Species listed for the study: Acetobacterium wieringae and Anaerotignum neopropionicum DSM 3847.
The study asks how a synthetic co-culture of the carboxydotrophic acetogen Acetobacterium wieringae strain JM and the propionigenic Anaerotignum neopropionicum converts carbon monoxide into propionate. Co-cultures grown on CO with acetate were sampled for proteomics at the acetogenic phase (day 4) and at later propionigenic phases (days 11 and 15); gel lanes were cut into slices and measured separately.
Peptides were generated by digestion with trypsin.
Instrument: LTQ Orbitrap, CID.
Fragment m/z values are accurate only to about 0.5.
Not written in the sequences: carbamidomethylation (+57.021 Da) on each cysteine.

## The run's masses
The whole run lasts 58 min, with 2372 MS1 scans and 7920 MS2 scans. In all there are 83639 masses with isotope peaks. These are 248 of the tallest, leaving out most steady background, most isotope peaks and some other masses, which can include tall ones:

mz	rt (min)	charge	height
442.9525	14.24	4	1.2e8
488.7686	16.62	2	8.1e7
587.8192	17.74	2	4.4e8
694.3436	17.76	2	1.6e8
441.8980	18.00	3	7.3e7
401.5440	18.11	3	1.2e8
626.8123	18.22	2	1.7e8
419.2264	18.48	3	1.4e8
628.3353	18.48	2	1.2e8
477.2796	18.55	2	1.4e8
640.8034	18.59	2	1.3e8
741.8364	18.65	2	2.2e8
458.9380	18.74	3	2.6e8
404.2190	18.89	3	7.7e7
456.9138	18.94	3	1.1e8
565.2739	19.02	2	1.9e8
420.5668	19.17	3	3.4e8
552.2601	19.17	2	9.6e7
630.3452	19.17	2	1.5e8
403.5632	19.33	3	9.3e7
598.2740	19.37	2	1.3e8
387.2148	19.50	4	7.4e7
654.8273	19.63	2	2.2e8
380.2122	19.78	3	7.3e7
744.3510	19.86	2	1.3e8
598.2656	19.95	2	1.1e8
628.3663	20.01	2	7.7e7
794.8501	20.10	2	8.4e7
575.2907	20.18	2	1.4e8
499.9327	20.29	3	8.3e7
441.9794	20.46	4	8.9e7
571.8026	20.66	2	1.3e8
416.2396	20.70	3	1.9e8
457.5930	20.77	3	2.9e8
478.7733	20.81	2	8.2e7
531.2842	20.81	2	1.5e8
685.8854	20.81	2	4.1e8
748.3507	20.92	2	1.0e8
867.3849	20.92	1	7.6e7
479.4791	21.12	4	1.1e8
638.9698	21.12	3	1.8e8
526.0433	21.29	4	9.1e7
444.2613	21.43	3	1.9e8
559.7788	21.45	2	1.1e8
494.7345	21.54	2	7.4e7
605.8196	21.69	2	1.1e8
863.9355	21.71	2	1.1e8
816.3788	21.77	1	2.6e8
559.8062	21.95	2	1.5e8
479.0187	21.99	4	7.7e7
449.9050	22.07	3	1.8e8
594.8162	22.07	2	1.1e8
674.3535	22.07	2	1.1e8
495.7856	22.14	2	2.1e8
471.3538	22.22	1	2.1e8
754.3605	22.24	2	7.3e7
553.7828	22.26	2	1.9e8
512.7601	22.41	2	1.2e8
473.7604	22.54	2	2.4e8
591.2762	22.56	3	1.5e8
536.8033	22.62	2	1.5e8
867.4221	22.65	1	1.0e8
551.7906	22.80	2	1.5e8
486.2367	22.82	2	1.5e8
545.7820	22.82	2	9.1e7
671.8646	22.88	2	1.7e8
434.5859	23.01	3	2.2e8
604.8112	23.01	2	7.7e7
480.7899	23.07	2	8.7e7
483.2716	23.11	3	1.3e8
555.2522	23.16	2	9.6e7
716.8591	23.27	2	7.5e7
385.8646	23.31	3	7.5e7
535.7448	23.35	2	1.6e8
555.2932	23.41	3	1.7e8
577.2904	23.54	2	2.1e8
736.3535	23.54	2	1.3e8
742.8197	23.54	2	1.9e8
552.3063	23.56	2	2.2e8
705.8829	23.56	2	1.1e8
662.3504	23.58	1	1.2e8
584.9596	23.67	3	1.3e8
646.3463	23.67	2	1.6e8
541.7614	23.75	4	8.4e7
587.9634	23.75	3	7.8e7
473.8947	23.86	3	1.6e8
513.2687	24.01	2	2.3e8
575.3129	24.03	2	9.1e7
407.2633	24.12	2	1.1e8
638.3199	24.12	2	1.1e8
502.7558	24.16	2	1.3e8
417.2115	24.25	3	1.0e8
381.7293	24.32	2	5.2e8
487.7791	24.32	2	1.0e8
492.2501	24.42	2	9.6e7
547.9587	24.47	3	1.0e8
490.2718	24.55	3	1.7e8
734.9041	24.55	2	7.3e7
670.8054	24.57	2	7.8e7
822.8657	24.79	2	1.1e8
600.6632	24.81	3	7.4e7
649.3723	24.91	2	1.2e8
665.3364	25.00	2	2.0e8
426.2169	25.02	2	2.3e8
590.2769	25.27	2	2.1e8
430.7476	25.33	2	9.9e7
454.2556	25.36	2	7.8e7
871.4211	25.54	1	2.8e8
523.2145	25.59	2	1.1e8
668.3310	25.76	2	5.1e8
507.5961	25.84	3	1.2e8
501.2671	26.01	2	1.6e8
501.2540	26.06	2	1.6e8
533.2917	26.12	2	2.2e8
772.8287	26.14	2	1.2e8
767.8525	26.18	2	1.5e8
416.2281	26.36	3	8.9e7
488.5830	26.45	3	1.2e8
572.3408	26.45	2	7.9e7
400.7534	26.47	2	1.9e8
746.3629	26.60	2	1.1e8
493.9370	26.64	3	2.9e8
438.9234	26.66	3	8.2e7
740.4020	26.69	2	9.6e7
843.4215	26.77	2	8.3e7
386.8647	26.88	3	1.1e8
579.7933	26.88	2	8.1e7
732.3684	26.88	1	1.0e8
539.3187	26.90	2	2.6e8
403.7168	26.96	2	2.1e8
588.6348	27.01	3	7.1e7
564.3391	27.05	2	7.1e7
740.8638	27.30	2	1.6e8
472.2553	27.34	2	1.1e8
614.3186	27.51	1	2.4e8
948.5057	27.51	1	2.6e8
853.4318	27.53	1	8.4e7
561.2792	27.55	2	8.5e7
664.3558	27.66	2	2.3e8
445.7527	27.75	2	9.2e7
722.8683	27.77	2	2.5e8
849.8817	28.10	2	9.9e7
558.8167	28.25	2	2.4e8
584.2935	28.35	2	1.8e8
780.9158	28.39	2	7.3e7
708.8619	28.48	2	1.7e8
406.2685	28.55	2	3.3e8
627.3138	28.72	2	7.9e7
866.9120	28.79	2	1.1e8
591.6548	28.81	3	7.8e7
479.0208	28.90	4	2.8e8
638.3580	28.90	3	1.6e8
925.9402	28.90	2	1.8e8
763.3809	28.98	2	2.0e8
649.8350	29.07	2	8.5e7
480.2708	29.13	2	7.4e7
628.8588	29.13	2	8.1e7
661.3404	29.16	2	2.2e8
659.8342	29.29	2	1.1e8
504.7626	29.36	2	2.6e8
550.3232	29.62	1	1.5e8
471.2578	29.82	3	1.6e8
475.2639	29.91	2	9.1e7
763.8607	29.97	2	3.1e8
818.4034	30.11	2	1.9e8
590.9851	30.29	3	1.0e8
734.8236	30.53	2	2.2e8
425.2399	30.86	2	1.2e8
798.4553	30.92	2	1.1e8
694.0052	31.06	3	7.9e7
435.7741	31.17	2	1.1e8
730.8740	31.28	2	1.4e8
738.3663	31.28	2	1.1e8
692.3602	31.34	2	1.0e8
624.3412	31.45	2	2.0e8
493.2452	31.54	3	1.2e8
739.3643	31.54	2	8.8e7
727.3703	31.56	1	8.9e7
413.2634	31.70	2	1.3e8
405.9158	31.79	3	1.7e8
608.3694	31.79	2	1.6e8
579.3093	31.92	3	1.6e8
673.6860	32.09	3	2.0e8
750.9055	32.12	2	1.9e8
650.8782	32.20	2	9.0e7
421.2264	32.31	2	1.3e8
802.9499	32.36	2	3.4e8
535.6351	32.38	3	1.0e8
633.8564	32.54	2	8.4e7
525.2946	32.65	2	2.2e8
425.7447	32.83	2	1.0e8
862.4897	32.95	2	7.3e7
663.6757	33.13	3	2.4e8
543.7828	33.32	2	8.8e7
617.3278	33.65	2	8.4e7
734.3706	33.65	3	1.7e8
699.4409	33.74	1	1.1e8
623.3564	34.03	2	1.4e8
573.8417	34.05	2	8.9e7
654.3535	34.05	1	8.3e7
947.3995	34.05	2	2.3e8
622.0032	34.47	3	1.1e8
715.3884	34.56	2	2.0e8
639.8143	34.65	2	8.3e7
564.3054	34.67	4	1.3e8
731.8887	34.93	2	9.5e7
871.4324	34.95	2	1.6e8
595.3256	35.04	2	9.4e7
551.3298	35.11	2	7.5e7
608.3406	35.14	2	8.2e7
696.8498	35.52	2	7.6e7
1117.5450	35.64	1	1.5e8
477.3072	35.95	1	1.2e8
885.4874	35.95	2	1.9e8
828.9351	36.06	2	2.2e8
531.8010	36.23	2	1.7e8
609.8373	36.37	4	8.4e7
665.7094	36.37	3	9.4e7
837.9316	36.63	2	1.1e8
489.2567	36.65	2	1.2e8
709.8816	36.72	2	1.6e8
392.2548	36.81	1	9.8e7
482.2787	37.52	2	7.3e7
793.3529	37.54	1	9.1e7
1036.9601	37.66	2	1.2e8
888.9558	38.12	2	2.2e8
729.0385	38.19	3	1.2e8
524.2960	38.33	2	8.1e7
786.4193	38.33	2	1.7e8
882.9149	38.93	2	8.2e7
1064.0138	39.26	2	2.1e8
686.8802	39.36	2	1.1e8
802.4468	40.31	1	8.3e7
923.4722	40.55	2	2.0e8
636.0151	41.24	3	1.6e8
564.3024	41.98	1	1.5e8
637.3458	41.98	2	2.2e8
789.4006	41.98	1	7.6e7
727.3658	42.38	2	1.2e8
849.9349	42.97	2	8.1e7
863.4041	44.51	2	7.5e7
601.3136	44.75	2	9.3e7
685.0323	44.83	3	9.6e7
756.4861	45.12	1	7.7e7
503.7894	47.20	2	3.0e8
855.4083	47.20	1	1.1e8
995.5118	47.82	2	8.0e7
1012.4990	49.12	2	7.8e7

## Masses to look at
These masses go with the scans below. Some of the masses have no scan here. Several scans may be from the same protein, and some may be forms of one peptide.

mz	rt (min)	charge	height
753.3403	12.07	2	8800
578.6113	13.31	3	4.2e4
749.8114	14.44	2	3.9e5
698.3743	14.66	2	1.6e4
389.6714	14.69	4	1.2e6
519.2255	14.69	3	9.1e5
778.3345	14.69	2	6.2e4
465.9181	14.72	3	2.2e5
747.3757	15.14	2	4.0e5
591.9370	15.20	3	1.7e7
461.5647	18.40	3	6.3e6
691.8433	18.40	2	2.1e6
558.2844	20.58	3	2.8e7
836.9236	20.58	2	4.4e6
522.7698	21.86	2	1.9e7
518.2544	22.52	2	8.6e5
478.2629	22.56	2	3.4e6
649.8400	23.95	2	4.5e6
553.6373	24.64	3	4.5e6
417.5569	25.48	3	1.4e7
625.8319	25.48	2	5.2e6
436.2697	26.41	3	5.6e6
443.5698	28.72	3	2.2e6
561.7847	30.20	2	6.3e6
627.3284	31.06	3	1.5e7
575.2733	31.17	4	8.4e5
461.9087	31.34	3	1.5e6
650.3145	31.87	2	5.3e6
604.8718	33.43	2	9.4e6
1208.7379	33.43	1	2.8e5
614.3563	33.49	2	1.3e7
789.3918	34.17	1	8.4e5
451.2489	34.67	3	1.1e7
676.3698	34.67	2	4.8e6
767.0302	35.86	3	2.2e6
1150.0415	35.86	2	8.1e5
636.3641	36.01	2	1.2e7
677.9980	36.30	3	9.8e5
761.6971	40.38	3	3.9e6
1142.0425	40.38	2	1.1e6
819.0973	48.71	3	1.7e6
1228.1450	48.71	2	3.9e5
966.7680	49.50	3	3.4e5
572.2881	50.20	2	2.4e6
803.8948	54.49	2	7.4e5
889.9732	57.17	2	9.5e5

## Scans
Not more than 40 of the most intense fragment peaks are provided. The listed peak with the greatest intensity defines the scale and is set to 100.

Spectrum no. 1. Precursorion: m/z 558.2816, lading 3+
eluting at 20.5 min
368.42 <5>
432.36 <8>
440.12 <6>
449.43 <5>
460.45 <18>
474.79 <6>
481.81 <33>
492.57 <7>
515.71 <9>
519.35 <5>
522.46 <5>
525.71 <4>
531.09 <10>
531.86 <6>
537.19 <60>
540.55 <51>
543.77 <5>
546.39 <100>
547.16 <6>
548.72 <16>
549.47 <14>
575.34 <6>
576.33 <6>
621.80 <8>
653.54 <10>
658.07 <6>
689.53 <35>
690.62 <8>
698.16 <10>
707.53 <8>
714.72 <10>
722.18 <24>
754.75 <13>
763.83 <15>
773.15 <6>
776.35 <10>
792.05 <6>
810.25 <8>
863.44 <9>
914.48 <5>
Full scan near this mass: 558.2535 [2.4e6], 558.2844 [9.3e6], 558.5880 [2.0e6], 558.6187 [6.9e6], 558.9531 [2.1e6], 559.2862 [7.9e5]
Top candidate: EIHTLSESSNDTVIK
Probability correct: 90%
Alternative assignments: nothing close
Source protein: Methyl-accepting chemotaxis protein 4 (mcp4_1, A0A136WIZ1, Anaerotignum neopropionicum)
Fragment ions:
y10²⁺: 540.55
y6: 689.53
y4: 460.45
b14²⁺: 763.83
y7: 776.35
y14³⁺: 515.71
y8: 863.44
y8²⁺: 432.36
b7: 810.25
y6 M+1: 690.62
y5: 575.34
b12²⁺: 658.07
b8²⁺: 449.43

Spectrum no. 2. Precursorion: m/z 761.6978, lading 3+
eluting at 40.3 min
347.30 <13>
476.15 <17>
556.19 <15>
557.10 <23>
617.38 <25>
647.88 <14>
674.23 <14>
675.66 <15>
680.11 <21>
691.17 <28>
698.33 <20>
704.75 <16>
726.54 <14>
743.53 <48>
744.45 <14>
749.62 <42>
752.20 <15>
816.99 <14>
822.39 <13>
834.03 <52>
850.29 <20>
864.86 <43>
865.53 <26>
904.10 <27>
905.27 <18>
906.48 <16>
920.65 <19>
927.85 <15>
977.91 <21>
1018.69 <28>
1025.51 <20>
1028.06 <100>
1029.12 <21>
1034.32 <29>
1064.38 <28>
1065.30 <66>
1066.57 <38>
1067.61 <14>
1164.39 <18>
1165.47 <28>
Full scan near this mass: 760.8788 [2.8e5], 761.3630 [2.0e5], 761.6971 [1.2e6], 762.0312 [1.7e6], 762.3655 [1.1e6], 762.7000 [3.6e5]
Top candidate: DISSTIGTLTGSAQEMSQSQNK
Probability correct: 90%
Alternative assignments: nothing close
Source protein: Methyl-accepting chemotaxis protein 4 (mcp4_1, A0A136WIZ1, Anaerotignum neopropionicum)
Fragment ions:
y20²⁺: 1028.06
y16²⁺: 834.03
y6: 691.17
b6: 617.38
y13²⁺: 698.33
y4: 476.15
b7 or y6-NH3: 674.23
y12²⁺: 647.88
y7: 822.39

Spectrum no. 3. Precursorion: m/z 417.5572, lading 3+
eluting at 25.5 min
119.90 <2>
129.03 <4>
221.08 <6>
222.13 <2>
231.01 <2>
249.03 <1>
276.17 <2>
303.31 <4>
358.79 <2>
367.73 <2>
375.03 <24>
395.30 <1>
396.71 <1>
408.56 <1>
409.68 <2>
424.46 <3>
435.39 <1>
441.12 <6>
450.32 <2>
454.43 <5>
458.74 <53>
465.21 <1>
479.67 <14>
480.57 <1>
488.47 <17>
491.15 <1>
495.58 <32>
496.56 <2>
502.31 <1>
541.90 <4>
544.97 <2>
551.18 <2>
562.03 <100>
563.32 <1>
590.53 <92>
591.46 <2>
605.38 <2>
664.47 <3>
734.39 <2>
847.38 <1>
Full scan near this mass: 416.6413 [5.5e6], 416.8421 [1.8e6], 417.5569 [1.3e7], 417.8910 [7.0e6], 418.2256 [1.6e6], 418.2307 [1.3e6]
Top candidate: AGFQLEGICKK
Probability correct: 99%
Alternative assignments: nothing close
Source protein: GNAT family N-acetyltransferase (ydaF_2, A0A1F2PK56, Acetobacterium wieringae)
Fragment ions:
y9²⁺: 562.03
y10²⁺: 590.53
y9³⁺: 375.03
y8²⁺: 488.47
b2: 129.03
y5²⁺: 303.31
y7²⁺: 424.46
b3: 276.17

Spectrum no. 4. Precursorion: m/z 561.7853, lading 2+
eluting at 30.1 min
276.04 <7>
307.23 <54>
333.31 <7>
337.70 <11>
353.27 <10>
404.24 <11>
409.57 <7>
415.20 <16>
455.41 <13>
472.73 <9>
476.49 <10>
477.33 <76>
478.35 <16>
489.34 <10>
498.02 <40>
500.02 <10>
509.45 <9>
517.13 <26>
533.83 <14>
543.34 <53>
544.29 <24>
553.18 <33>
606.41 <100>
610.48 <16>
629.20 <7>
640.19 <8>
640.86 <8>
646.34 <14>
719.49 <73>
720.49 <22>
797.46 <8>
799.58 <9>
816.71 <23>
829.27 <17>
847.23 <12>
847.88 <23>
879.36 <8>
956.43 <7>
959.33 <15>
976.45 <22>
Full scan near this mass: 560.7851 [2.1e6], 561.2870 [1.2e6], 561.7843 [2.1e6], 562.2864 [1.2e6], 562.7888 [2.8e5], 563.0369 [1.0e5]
Top candidate: AGFQLEGICK
Probability correct: 99%
Alternative assignments: nothing close
Source protein: GNAT family N-acetyltransferase (ydaF_2, A0A1F2PK56, Acetobacterium wieringae)
Fragment ions:
y5: 606.41
y4: 477.33
y6: 719.49
y2: 307.23
y8²⁺: 498.02
precursor-H2O²⁺: 553.18
y6 M+1: 720.49
b9: 976.45
y4 M+1: 478.35
b6: 646.34
b4: 404.24
b8-NH3: 799.58
b3: 276.04
b6-NH3: 629.20

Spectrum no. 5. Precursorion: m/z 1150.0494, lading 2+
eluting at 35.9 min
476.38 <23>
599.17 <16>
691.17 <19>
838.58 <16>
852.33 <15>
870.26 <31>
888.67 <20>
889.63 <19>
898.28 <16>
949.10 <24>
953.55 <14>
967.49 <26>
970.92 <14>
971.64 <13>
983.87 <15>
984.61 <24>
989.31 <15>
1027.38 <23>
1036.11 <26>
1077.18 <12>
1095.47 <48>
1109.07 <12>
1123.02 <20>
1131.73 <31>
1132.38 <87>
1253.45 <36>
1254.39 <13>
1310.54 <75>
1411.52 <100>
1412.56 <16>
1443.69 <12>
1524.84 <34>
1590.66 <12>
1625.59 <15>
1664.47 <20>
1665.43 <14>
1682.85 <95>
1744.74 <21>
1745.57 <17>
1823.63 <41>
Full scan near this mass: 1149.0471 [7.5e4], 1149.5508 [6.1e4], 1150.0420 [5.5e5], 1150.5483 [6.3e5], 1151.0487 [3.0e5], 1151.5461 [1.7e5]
Relative to scan 2, this peptide measures about 16.01 Da heavier. The peaks in common include scan 2's y4 and y6. Shifted by that mass, divided by the ion's charge: scan 2's y7 to 838.58, y20²⁺ to 1036.11.
Top candidate: DISSTIGTLTGSAQEM(+15.99)SQSQNK
Probability correct: 90%
Alternative assignments: nothing close
Source protein: Methyl-accepting chemotaxis protein 4 (mcp4_1, A0A136WIZ1, Anaerotignum neopropionicum)
Fragment ions:
y13: 1411.52
y16: 1682.85
y12: 1310.54
y9: 1095.47
b18: 1823.63
y11: 1253.45
y14: 1524.84
y8: 967.49
y20²⁺: 1036.11
y18²⁺: 949.10
y4: 476.38
b9: 888.67
y6: 691.17
y7: 838.58
y13 M+1: 1412.56
b6-H2O: 599.17
b10: 989.31
y15: 1625.59
y11 M+1: 1254.39
b10-H2O: 971.64
b16-H2O: 1590.66
b15-H2O: 1443.69

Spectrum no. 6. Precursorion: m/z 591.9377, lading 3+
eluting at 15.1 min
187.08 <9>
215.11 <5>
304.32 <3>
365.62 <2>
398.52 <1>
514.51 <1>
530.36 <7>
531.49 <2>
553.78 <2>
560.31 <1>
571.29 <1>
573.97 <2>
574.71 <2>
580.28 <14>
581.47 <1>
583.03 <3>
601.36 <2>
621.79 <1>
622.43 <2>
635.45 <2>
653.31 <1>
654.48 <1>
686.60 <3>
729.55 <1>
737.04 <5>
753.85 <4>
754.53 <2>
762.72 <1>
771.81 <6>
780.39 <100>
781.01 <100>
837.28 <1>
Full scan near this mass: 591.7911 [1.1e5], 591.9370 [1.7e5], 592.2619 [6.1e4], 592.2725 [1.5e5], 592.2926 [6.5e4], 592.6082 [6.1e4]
Top candidate: VFFCNSGAEACEAALK
Probability correct: 60%
Alternative assignments: nothing close
Source protein: Acetylornithine aminotransferase (argD_2, A0A1F2PIX2, Acetobacterium wieringae), if the peptide is right
Fragment ions:
y11²⁺: 553.78

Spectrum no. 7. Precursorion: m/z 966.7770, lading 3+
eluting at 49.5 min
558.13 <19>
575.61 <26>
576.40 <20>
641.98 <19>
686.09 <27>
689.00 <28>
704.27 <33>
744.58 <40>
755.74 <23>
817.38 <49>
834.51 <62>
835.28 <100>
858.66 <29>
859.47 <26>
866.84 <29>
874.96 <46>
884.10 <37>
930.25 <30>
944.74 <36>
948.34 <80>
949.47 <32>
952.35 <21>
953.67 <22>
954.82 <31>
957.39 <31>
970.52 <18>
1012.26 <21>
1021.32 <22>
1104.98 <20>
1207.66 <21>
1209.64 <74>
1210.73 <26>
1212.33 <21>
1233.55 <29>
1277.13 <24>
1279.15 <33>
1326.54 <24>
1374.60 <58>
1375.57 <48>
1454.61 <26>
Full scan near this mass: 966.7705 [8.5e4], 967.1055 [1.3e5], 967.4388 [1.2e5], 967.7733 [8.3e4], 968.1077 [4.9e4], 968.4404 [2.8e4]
Top candidate: unassigned

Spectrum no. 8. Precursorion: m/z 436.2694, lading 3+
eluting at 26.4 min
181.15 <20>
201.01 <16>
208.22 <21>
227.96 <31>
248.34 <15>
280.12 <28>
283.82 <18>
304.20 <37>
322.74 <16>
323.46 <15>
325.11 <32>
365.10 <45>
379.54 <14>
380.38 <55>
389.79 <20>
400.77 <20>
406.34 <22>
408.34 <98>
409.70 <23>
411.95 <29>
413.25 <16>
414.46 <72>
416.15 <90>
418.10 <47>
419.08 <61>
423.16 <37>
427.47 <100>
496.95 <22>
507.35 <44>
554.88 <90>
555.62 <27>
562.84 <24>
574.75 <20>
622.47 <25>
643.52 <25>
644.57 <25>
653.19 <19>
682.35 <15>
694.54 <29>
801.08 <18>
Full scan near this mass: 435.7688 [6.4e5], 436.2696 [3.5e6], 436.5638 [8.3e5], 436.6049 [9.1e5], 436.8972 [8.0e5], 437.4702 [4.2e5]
Top candidate: not identified

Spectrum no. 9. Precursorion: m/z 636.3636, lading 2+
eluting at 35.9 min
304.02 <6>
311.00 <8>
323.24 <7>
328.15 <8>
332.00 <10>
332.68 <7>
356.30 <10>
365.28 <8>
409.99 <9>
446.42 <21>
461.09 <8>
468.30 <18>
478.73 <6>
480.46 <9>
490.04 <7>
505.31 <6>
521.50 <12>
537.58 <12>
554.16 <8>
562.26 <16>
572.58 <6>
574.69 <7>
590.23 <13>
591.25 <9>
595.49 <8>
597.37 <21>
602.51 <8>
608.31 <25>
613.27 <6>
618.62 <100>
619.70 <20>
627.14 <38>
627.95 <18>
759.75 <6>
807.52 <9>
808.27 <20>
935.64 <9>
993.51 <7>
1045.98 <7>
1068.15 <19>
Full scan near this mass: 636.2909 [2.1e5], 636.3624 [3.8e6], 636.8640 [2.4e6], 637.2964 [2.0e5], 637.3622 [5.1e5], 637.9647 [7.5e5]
Top candidate: unassigned

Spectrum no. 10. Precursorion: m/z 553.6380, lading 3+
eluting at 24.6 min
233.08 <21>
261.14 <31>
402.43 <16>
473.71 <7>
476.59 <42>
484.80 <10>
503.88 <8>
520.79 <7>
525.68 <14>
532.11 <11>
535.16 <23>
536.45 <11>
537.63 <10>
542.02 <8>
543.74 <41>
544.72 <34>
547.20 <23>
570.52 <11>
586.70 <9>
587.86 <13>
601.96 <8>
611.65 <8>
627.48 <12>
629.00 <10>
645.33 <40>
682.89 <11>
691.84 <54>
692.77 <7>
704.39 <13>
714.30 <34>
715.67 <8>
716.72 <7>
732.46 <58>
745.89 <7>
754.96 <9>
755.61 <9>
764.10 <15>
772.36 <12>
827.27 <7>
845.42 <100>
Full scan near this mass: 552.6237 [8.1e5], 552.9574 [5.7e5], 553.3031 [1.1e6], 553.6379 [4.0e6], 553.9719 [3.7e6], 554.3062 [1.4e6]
Top candidate: YLETIEPVPENVKK
Probability correct: 75%
Alternative assignments: nothing close
Source protein: Xylulose kinase (FXB42_16720, A0A5D0WH67, Acetobacterium wieringae), if the peptide is right
Fragment ions:
y12²⁺: 691.84
y6: 714.30
y11²⁺: 627.48
y12-H2O²⁺: 682.89
b10²⁺: 586.70
y9²⁺: 520.79
b8²⁺: 473.71

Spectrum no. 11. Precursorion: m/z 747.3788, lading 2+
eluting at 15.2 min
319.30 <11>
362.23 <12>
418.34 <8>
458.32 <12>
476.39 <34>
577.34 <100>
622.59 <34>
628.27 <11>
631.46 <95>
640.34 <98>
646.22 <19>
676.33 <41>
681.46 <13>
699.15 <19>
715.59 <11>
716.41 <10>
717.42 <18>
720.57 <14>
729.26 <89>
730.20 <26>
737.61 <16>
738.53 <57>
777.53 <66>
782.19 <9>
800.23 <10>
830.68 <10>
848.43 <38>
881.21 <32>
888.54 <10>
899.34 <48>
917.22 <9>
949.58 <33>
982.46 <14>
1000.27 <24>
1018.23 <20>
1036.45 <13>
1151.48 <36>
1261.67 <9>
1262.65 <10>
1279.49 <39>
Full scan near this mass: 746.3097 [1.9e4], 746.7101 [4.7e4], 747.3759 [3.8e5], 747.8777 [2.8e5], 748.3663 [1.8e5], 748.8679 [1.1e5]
Top candidate: TIQDSTATVTNTNK
Probability correct: 99%
Alternative assignments: nothing close
Source protein: Methyl-accepting chemotaxis protein 4 (mcp4_1, A0A136WIZ1, Anaerotignum neopropionicum)
Fragment ions:
y5: 577.34
y12²⁺: 640.34
y7: 777.53
precursor-H2O²⁺: 738.53
b9-H2O: 899.34
y6: 676.33
y12: 1279.49
y8: 848.43
y11: 1151.48
y4: 476.39
y9: 949.58
b6: 646.22
b7: 717.42
y10: 1036.45
y3: 362.23
b4: 458.32
b6-H2O: 628.27
y12-NH3: 1262.65
b8-H2O: 800.23
b9: 917.22
y12-H2O: 1261.67

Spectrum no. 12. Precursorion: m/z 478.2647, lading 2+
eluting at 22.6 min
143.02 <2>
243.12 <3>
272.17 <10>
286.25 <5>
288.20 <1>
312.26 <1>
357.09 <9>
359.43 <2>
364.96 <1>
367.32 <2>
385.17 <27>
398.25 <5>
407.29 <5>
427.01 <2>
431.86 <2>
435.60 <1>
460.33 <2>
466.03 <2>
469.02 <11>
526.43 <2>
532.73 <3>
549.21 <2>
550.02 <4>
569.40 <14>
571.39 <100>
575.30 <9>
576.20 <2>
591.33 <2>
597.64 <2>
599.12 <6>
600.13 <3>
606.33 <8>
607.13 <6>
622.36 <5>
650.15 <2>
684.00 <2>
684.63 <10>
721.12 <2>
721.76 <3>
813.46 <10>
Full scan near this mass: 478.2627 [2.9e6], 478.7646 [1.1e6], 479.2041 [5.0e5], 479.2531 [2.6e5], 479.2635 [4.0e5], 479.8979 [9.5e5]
Top candidate: AAEIPDAIR
Probability correct: 99%
Alternative assignments: nothing close
Source protein: Small ribosomal subunit protein uS5 (rpsE, A0A136WDA7, Anaerotignum neopropionicum)
Fragment ions:
y5: 571.39
b4: 385.17
a6: 569.40
b3: 272.17
y6: 684.63
y7: 813.46
y7²⁺: 407.29
y5²⁺: 286.25
y3: 359.43

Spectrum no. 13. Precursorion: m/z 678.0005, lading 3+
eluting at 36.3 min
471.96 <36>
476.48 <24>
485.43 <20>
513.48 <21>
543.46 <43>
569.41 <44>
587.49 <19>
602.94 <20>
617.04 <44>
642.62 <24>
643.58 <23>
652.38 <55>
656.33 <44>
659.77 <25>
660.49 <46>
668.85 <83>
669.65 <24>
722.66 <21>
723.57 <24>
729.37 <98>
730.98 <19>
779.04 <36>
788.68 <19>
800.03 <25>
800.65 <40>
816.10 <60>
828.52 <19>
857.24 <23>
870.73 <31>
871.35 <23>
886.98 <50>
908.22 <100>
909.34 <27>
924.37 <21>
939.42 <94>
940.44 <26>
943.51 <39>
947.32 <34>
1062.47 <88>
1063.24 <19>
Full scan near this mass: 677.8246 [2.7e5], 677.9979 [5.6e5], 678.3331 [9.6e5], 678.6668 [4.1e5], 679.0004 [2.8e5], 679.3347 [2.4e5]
Top candidate: IGSCHANMVDFACPIVIK
Probability correct: 99%
Alternative assignments: nothing close
Source protein: Methyl-accepting chemotaxis protein 4 (mcp4_1, A0A136WIZ1, Anaerotignum neopropionicum)
Fragment ions:
y6: 729.37
y9: 1062.47
b12²⁺: 652.38
b16²⁺: 886.98
b11²⁺: 617.04
y5: 569.41
b10²⁺: 543.46
b17²⁺: 943.51
y8: 947.32
b8: 871.35
b15-H2O²⁺: 828.52

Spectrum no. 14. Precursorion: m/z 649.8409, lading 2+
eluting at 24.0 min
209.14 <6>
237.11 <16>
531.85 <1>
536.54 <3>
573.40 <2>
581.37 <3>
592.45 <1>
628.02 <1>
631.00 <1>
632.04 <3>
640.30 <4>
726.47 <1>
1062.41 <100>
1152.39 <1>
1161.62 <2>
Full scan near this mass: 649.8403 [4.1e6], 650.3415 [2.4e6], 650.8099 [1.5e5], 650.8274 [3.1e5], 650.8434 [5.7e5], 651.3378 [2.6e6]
Top candidate: HVPYNDIEALK
Probability correct: 90%
Alternative assignments: nothing close
Source protein: Acetylornithine aminotransferase (argD_2, A0A1F2PIX2, Acetobacterium wieringae)
Fragment ions:
y9: 1062.41
b2: 237.11
a2: 209.14
y10²⁺: 581.37
y10: 1161.62
y5: 573.40

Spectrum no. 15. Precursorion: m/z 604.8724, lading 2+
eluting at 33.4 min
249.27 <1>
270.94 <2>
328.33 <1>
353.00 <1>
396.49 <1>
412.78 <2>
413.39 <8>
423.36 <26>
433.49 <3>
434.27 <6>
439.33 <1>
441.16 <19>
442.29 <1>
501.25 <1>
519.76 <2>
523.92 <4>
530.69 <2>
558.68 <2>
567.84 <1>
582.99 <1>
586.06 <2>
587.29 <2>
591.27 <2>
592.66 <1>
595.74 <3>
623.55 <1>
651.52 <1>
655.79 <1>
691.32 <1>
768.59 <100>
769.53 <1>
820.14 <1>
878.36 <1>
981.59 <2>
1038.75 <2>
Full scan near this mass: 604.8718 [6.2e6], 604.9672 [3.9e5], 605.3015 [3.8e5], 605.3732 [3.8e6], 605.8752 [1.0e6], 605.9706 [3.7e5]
Top candidate: GLGGGVPIGGIIAK
Probability correct: 99%
Alternative assignments: nothing close
Source protein: Acetylornithine aminotransferase (argD_2, A0A1F2PIX2, Acetobacterium wieringae)
Fragment ions:
y8: 768.59
b6-H2O: 423.36
b6: 441.16
a6: 413.39
y9²⁺: 434.27
y12²⁺: 519.76
y6: 558.68
y8 M+1: 769.53
b6 M+1: 442.29

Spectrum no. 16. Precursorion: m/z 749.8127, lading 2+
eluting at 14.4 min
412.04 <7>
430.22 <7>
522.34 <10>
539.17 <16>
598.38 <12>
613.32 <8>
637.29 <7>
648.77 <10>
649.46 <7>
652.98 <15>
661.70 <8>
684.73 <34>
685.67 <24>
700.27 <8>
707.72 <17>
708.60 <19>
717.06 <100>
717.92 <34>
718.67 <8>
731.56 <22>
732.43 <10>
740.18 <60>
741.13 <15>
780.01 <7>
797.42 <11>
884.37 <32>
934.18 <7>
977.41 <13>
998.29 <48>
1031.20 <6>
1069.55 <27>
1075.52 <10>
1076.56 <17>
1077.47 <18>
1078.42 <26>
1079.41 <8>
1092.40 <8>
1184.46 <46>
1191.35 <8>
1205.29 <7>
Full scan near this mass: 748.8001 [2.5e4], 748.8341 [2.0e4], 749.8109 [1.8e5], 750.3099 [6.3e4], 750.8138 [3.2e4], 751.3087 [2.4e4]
Top candidate: TGGVDANSCDDIM(+15.99)K
Probability correct: 99%
Alternative assignments: nothing close
Source protein: Alcohol dehydrogenase (adh, A0A136WF21, Anaerotignum neopropionicum)
Fragment ions:
y8: 998.29
y10: 1184.46
y7: 884.37
y9: 1069.55
b10: 977.41
b7-NH3: 598.38
y6: 797.42
y4: 522.34
b11: 1092.40
b5: 430.22
y5: 637.29

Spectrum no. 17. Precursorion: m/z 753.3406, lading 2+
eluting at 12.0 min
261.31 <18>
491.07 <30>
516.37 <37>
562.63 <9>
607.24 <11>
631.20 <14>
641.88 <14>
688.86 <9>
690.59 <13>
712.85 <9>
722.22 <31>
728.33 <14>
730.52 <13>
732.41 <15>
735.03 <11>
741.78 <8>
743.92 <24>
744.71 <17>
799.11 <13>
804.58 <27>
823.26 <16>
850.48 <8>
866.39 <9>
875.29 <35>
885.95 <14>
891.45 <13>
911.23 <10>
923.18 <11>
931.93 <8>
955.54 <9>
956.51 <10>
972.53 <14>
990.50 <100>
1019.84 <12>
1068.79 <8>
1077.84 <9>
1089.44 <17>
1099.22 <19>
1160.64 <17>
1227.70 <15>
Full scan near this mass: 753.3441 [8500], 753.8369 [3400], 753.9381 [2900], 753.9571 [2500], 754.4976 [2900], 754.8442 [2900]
Top candidate: TDEAVDANAGATENK
Probability correct: 99%
Alternative assignments: nothing close
Source protein: Lipoprotein (CLNEO_00350, A0A136WHT5, Anaerotignum neopropionicum)
Fragment ions:
y10: 990.50
b5: 516.37
y9: 875.29
y4: 491.07
y8: 804.58
y2: 261.31
y12: 1160.64
y11: 1089.44
b13-H2O: 1227.70
y10-H2O: 972.53
b6: 631.20
y7: 690.59

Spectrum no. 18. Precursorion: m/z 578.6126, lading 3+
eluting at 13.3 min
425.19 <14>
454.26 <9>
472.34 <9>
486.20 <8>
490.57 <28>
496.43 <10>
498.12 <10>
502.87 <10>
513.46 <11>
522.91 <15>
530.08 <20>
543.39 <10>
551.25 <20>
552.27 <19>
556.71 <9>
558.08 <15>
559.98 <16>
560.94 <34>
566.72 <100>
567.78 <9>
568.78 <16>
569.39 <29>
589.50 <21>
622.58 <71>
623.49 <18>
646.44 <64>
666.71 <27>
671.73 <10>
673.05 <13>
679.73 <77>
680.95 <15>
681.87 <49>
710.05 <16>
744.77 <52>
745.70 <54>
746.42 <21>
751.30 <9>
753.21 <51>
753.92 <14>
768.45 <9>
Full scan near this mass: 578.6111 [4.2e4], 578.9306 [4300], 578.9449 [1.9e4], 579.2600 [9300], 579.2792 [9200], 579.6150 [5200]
Top candidate: unidentified

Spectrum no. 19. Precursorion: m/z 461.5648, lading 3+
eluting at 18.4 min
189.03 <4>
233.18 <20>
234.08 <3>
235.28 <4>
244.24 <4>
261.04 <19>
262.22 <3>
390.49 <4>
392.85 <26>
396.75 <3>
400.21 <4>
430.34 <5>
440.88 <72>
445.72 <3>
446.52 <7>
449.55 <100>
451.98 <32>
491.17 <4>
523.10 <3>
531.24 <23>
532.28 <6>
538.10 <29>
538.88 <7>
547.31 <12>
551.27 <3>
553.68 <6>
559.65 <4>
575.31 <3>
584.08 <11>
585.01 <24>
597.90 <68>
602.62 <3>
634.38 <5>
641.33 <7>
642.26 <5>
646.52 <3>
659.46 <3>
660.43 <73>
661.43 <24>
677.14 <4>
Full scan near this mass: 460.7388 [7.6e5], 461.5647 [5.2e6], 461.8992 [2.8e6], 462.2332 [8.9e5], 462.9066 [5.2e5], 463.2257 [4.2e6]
Top candidate: TSTAENIDEFKK
Probability correct: 90%
Alternative assignments: nothing close
Source protein: Proline--tRNA ligase (proS, A0ABY6HBW2, Acetobacterium wieringae)
Fragment ions:
y10²⁺: 597.90
y9²⁺: 547.31
y11²⁺: 641.33
b2: 189.03
y4: 551.27

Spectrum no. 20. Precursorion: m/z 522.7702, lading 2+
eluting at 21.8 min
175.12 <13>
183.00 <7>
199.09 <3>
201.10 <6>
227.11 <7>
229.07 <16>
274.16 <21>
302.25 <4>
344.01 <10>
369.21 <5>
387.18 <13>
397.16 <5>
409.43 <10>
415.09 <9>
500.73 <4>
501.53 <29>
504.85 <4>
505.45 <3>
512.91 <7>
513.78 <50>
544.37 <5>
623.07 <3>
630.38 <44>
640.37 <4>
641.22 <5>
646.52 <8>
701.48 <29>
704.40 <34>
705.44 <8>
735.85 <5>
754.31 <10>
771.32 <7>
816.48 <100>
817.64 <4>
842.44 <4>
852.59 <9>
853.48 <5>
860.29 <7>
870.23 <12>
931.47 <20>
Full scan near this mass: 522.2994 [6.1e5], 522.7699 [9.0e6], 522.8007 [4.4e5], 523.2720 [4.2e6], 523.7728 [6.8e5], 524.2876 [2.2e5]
Top candidate: LDDAENLVR
Probability correct: 99%
Alternative assignments: nothing close
Source protein: GNAT family N-acetyltransferase (ydaF_2, A0A1F2PK56, Acetobacterium wieringae)
Fragment ions:
y7: 816.48
precursor-H2O²⁺: 513.78
y5: 630.38
y4: 501.53
y6: 701.48
y2: 274.16
y8: 931.47
b2: 229.07
y3: 387.18
y1: 175.12
b8: 870.23
b3: 344.01
b7-NH3: 754.31
b4: 415.09
b7: 771.32
a2: 201.10
b5: 544.37
b6-NH3: 641.22
y3-H2O: 369.21
b4-H2O: 397.16
a8: 842.44
y7 M+1: 817.64
b6-H2O: 640.37

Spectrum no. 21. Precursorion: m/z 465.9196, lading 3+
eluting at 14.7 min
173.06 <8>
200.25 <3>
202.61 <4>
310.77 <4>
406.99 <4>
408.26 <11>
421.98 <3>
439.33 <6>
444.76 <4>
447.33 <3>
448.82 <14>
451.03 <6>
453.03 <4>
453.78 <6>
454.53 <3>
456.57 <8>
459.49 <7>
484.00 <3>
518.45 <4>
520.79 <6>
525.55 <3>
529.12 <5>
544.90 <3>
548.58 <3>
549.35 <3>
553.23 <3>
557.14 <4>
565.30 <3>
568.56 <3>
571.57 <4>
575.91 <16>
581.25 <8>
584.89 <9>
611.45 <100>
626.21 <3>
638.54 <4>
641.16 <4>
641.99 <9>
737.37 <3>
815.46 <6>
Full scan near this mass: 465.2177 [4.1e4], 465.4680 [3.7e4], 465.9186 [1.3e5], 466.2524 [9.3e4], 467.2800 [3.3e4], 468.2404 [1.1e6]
Top candidate: INKPQPPEM(+15.99)VAR
Probability correct: 99%
Alternative assignments: nothing close
Source protein: 5-bromo-4-chloroindolyl phosphate hydrolysis protein (FXB42_00370, A0A5D0WVX5, Acetobacterium wieringae)
Fragment ions:
b11²⁺: 611.45
b10²⁺ or y10-H2O²⁺: 575.91
y7²⁺: 408.26
y11²⁺: 641.99
y10²⁺: 584.89
b5: 581.25
y7: 815.46
y9²⁺: 520.79

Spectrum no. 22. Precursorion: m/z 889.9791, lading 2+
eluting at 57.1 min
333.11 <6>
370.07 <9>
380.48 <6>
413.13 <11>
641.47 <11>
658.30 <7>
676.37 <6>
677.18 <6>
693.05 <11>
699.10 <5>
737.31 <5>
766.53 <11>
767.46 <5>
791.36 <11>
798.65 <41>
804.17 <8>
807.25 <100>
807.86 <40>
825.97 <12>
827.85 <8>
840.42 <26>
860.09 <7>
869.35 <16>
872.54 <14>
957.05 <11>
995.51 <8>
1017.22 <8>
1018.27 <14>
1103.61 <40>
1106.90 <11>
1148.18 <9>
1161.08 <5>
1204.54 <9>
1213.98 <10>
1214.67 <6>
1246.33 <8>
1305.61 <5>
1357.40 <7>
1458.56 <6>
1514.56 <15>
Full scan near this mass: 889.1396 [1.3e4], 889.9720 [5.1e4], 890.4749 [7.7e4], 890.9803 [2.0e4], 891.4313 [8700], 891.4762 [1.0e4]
Top candidate: not identified

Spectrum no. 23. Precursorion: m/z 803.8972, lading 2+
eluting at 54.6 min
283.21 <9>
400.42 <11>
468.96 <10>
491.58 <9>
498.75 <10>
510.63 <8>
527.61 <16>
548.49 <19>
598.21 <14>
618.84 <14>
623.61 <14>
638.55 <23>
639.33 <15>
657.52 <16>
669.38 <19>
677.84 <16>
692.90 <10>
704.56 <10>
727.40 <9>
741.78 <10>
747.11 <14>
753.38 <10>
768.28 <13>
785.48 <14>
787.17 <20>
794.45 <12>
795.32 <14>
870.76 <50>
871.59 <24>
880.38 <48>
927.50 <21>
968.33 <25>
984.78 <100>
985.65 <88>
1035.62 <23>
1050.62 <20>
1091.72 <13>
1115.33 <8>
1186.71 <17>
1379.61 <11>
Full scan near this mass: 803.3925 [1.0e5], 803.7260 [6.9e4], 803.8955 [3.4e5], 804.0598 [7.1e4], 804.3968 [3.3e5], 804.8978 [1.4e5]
Top candidate: AEIDQAVQIFAECL
Probability correct: 90%
Alternative assignments: nothing close
Source protein: Acetylornithine aminotransferase (argD_2, A0A1F2PIX2, Acetobacterium wieringae)
Fragment ions:
y7: 880.38
b9: 968.33
y9: 1050.62
b11: 1186.71
b7: 727.40

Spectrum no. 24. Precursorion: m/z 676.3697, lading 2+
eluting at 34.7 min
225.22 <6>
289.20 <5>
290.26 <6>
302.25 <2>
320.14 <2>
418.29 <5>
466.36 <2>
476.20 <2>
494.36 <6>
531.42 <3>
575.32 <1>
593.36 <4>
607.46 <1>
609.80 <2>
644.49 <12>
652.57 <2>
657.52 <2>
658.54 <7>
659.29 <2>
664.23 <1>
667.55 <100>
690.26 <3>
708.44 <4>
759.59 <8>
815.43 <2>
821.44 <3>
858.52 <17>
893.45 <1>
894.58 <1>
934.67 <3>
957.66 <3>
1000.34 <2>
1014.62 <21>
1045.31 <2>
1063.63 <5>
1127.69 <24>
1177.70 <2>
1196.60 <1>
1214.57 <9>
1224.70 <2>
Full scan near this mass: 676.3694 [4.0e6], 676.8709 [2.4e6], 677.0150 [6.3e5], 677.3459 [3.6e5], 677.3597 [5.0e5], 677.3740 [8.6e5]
Top candidate: HSIGVVDLIENR
Probability correct: 99%
Alternative assignments: nothing close
Source protein: Argininosuccinate synthase (argG, A0A1F2PKQ5, Acetobacterium wieringae)
Fragment ions:
precursor-H2O²⁺: 667.55
y10: 1127.69
y9: 1014.62
y7: 858.52
y5: 644.49
y11: 1214.57
y6: 759.59
b2: 225.22
b5: 494.36
y2: 289.20
y3: 418.29
b10: 1063.63
b7: 708.44
b6: 593.36
b8: 821.44
y4: 531.42
b9: 934.67
y8: 957.66
b5-H2O: 476.20
b11: 1177.70

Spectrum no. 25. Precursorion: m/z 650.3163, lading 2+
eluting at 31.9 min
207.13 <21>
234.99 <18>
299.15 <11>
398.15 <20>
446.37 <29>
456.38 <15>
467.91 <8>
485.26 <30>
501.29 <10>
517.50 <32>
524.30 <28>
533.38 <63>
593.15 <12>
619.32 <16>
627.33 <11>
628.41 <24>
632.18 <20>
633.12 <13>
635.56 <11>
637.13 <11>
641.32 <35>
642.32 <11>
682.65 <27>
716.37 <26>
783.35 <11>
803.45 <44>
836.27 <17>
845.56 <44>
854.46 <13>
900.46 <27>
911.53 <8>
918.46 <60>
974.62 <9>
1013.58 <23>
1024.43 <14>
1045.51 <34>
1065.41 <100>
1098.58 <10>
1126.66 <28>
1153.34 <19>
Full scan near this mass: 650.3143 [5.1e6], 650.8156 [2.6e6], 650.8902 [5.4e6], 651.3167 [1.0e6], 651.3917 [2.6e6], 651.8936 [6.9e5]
Top candidate: SFFDSAQAGLEK
Probability correct: 99%
Alternative assignments: nothing close
Source protein: Membrane lipoprotein TpN38(B) (CLNEO_12610, A0A136WFR7, Anaerotignum neopropionicum)
Fragment ions:
y10: 1065.41
y10²⁺: 533.38
y9: 918.46
y8: 803.45
precursor-H2O²⁺: 641.32
y5: 517.50
y4: 446.37
y9-H2O: 900.46
y7: 716.37
y6-NH3: 628.41
a2: 207.13
b11: 1153.34
b2: 234.99
b8-H2O: 836.27
b10: 1024.43
b8: 854.46
b7: 783.35
y6-H2O or a6: 627.33
b6-H2O: 637.13
b9: 911.53

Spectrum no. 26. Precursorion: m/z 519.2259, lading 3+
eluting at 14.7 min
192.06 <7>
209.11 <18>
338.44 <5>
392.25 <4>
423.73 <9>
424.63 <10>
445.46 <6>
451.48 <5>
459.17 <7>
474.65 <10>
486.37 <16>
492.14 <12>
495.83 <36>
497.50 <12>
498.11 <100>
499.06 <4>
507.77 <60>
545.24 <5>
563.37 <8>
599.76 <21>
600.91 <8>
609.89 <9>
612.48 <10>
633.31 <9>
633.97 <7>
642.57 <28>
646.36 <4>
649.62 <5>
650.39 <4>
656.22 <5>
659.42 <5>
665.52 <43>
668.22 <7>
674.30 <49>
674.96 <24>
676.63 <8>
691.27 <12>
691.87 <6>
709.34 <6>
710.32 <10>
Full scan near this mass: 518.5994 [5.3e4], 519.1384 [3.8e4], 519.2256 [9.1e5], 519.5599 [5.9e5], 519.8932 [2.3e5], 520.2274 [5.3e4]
Top candidate: AHEELEHM(+15.99)CLDR
Probability correct: 99%
Alternative assignments: nothing close
Source protein: Argininosuccinate synthase (argG, A0A1F2PKQ5, Acetobacterium wieringae)
Fragment ions:
y10²⁺: 674.30
y10-H2O²⁺: 665.52
y11³⁺: 495.83
b2: 209.11
b11²⁺ or b6-H2O: 691.27
b8²⁺: 497.50
y5: 710.32
y6²⁺: 424.63
b7²⁺: 423.73
y9²⁺: 609.89
y4: 563.37
b10²⁺: 633.97
b6: 709.34

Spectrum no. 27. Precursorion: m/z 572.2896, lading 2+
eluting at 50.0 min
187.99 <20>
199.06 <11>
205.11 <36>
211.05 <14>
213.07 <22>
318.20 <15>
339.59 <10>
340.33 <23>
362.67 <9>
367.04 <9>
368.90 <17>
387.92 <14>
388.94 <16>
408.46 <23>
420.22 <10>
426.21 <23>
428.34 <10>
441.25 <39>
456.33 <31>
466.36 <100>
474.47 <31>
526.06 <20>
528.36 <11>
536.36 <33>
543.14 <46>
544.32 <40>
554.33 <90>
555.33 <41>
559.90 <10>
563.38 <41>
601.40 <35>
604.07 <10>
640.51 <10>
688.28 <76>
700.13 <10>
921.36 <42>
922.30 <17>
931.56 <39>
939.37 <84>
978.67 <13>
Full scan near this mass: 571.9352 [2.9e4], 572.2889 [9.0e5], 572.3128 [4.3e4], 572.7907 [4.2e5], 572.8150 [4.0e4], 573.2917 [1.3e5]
Top candidate: DLNLSPDALW
Probability correct: 99%
Alternative assignments: nothing close
Source protein: Methyl-accepting chemotaxis protein 4 (mcp4_1, A0A136WIZ1, Anaerotignum neopropionicum)
Fragment ions:
b9: 939.37
y6: 688.28
b5: 543.14
b9-H2O: 921.36
precursor-H2O²⁺: 563.38
y1: 205.11
y5: 601.40
b4: 456.33
b5-NH3: 526.06
b9-H2O M+1: 922.30
y3: 388.94
y2: 318.20
b2-H2O: 211.05
a4: 428.34
b6: 640.51

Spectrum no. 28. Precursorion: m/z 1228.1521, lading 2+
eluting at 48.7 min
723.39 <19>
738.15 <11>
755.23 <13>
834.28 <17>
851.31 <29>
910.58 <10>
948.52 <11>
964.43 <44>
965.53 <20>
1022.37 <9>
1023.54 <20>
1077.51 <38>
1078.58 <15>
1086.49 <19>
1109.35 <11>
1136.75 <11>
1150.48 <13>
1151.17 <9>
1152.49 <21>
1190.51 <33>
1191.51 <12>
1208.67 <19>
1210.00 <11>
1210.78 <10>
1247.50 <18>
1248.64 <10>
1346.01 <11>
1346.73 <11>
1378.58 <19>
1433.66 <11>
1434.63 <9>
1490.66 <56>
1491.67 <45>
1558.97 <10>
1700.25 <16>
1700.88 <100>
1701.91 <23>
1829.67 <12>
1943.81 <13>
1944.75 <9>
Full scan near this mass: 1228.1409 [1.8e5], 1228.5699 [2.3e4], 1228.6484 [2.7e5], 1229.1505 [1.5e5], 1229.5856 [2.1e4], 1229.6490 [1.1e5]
Top candidate: AIVIDNEPIGSVGLLLQDDVSCK
Probability correct: 90%
Alternative assignments: nothing close
Source protein: GNAT family N-acetyltransferase (ydaF_2, A0A1F2PK56, Acetobacterium wieringae)
Fragment ions:
y16: 1700.88
y14: 1490.66
y8: 964.43
y9: 1077.51
y10: 1190.51
y7: 851.31
y16 M+1: 1701.91
y20²⁺: 1086.49
b12: 1208.67
y6: 723.39
b14: 1378.58
y11: 1247.50
b8-H2O or y7-NH3: 834.28
y9 M+1: 1078.58
y18: 1943.81
b7: 755.23
y17: 1829.67
b7-NH3: 738.15
y13: 1433.66
y12: 1346.73
b11: 1109.35
b9-NH3: 948.52
y18 M+1: 1944.75
y13 M+1: 1434.63
b10: 1022.37

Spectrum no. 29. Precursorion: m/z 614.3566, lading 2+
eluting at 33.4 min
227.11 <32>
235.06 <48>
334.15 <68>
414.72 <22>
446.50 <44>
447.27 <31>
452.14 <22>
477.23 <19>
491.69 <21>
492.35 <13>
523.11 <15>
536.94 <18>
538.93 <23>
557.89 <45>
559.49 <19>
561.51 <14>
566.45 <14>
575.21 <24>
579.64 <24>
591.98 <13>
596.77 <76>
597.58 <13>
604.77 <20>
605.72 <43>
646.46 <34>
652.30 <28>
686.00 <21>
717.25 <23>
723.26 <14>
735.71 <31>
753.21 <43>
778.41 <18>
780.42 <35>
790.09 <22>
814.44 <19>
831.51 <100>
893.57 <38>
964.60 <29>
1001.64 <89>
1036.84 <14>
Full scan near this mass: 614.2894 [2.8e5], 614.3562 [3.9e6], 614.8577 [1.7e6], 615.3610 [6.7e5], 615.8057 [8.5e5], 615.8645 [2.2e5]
Top candidate: LLGLNASIEAAR
Probability correct: 99%
Alternative assignments: nothing close
Source protein: Methyl-accepting chemotaxis protein 4 (mcp4_1, A0A136WIZ1, Anaerotignum neopropionicum)
Fragment ions:
y8: 831.51
y10: 1001.64
y11²⁺: 557.89
y4: 446.50
precursor-H2O²⁺: 605.72
b9-H2O: 893.57
y6: 646.46
b2: 227.11
b10-H2O: 964.60
b7-NH3: 652.30
y7: 717.25
y8-NH3: 814.44
y5: 559.49

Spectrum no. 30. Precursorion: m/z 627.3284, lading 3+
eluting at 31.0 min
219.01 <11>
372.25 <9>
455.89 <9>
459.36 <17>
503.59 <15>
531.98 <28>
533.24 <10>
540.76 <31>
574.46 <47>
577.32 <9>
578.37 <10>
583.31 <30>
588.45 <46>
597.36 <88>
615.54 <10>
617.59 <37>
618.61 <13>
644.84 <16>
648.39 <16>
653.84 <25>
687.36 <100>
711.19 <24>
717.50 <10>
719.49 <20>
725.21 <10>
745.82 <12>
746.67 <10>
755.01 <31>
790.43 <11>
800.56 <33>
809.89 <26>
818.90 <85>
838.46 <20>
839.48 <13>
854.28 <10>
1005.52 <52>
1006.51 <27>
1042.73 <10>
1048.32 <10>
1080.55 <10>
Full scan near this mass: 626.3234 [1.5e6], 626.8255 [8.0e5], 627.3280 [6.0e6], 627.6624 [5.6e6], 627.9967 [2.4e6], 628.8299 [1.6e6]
Top candidate: GCHLGTVLGGQILDSQPK
Probability correct: 90%
Alternative assignments: nothing close
Source protein: Methyl-accepting chemotaxis protein 4 (mcp4_1, A0A136WIZ1, Anaerotignum neopropionicum)
Fragment ions:
y6: 687.36
b12²⁺: 597.36
b16²⁺: 818.90
y5: 574.46
b12-H2O²⁺: 588.45
y7: 800.56
b15²⁺: 755.01
b11²⁺: 540.76
b11-H2O²⁺: 531.98
b13²⁺: 653.84
b8: 838.46
y4: 459.36
b8 M+1: 839.48
y11²⁺: 578.37
b11: 1080.55
y10: 1042.73
y3: 372.25

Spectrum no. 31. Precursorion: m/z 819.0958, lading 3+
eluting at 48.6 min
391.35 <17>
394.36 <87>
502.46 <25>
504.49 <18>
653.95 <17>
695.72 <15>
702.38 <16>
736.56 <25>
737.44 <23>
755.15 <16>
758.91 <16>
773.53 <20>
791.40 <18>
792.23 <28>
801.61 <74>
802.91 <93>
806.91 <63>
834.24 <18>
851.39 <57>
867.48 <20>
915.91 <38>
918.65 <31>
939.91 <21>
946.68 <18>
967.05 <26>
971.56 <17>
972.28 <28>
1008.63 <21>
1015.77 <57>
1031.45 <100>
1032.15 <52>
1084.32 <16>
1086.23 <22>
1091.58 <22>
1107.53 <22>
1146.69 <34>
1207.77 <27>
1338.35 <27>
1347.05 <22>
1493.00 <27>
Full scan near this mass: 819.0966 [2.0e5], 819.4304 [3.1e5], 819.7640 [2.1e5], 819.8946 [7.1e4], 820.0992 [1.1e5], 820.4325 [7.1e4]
Top candidate: AIVIDNEPIGSVGLLLQDDVSCK
Probability correct: 90%
Alternative assignments: nothing close
Source protein: GNAT family N-acetyltransferase (ydaF_2, A0A1F2PK56, Acetobacterium wieringae)
Fragment ions:
b20²⁺: 1031.45
y15²⁺ or b16²⁺: 802.91
y3: 394.36
y7 or y16²⁺: 851.39
y17²⁺: 915.91
y12: 1347.05
b17²⁺: 867.48
y8-H2O: 946.68

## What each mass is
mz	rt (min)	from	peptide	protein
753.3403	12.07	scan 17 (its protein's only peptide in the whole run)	TDEAVDANAGATENK	Lipoprotein (A0A136WHT5) (rests on one peptide)
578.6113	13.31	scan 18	no label	-
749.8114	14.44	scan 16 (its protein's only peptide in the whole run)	TGGVDANSCDDIM(+15.99)K	adh (rests on one peptide)
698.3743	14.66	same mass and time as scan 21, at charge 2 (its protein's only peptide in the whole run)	INKPQPPEM(+15.99)VAR	5-bromo-4-chloroindolyl phosphate hydrolysis protein (A0A5D0WVX5) (rests on one peptide)
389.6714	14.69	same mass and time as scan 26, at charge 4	AHEELEHM(+15.99)CLDR	argG
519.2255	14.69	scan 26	AHEELEHM(+15.99)CLDR	argG
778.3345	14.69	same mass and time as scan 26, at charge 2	AHEELEHM(+15.99)CLDR	argG
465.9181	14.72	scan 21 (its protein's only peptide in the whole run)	INKPQPPEM(+15.99)VAR	5-bromo-4-chloroindolyl phosphate hydrolysis protein (A0A5D0WVX5) (rests on one peptide)
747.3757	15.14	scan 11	TIQDSTATVTNTNK	Methyl-accepting chemotaxis protein 4 (A0A136WIZ1)
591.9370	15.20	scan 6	VFFCNSGAEACEAALK (uncertain)	Acetylornithine aminotransferase (A0A1F2PIX2), if the peptide is right
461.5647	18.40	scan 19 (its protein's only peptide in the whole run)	TSTAENIDEFKK	proS (rests on one peptide)
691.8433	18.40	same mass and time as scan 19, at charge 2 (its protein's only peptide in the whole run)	TSTAENIDEFKK	proS (rests on one peptide)
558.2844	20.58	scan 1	EIHTLSESSNDTVIK	Methyl-accepting chemotaxis protein 4 (A0A136WIZ1)
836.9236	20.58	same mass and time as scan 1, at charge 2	EIHTLSESSNDTVIK	Methyl-accepting chemotaxis protein 4 (A0A136WIZ1)
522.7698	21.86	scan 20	LDDAENLVR	GNAT family N-acetyltransferase (A0A1F2PK56)
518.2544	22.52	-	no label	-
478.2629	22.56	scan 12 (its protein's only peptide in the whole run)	AAEIPDAIR	rpsE (rests on one peptide)
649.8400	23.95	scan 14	HVPYNDIEALK	Acetylornithine aminotransferase (A0A1F2PIX2)
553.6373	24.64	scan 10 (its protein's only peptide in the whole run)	YLETIEPVPENVKK (uncertain)	Xylulose kinase (A0A5D0WH67), if the peptide is right (rests on one peptide)
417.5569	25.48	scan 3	AGFQLEGICKK	GNAT family N-acetyltransferase (A0A1F2PK56)
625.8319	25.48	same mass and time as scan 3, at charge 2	AGFQLEGICKK	GNAT family N-acetyltransferase (A0A1F2PK56)
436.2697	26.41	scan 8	no label	-
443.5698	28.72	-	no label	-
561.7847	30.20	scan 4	AGFQLEGICK	GNAT family N-acetyltransferase (A0A1F2PK56)
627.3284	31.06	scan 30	GCHLGTVLGGQILDSQPK	Methyl-accepting chemotaxis protein 4 (A0A136WIZ1)
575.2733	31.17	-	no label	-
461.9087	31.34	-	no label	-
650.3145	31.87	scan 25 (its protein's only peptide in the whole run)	SFFDSAQAGLEK	Membrane lipoprotein TpN38(B) (A0A136WFR7) (rests on one peptide)
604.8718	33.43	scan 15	GLGGGVPIGGIIAK	Acetylornithine aminotransferase (A0A1F2PIX2)
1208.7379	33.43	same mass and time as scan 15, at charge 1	GLGGGVPIGGIIAK	Acetylornithine aminotransferase (A0A1F2PIX2)
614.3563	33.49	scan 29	LLGLNASIEAAR	Methyl-accepting chemotaxis protein 4 (A0A136WIZ1)
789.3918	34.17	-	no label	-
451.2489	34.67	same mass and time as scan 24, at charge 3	HSIGVVDLIENR	argG
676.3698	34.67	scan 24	HSIGVVDLIENR	argG
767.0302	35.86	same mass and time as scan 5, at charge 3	DISSTIGTLTGSAQEM(+15.99)SQSQNK	Methyl-accepting chemotaxis protein 4 (A0A136WIZ1)
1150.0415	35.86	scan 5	DISSTIGTLTGSAQEM(+15.99)SQSQNK	Methyl-accepting chemotaxis protein 4 (A0A136WIZ1)
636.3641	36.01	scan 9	no label	-
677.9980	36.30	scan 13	IGSCHANMVDFACPIVIK	Methyl-accepting chemotaxis protein 4 (A0A136WIZ1)
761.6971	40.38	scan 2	DISSTIGTLTGSAQEMSQSQNK	Methyl-accepting chemotaxis protein 4 (A0A136WIZ1)
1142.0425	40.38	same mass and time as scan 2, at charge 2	DISSTIGTLTGSAQEMSQSQNK	Methyl-accepting chemotaxis protein 4 (A0A136WIZ1)
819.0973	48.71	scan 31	AIVIDNEPIGSVGLLLQDDVSCK	GNAT family N-acetyltransferase (A0A1F2PK56)
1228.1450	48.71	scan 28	AIVIDNEPIGSVGLLLQDDVSCK	GNAT family N-acetyltransferase (A0A1F2PK56)
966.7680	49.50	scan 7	no label	-
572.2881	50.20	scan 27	DLNLSPDALW	Methyl-accepting chemotaxis protein 4 (A0A136WIZ1)
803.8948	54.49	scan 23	AEIDQAVQIFAECL	Acetylornithine aminotransferase (A0A1F2PIX2)
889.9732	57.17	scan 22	no label	-

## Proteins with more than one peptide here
- Scans 1, 2, 5, 11, 13, 27, 29 and 30: 7 peptides of Methyl-accepting chemotaxis protein 4 (mcp4_1, A0A136WIZ1, Anaerotignum neopropionicum). These scans cover residues 93-128, 138-147, 198-219, 250-261, 275-289 and 304-317 of its 344 residues.
- Scans 3, 4, 20, 28 and 31: 4 peptides of GNAT family N-acetyltransferase (ydaF_2, A0A1F2PK56, Acetobacterium wieringae). These scans cover residues 10-18, 61-83 and 139-149 of its 167 residues.
- Scans 14, 15 and 23: 3 peptides of Acetylornithine aminotransferase (argD_2, A0A1F2PIX2, Acetobacterium wieringae). These scans cover residues 164-174, 250-263 and 377-390 of its 390 residues. Scan 6 may belong here too.
- Scans 24 and 26: 2 peptides of Argininosuccinate synthase (argG, A0A1F2PKQ5, Acetobacterium wieringae). These scans cover residues 252-263 and 284-295 of its 405 residues.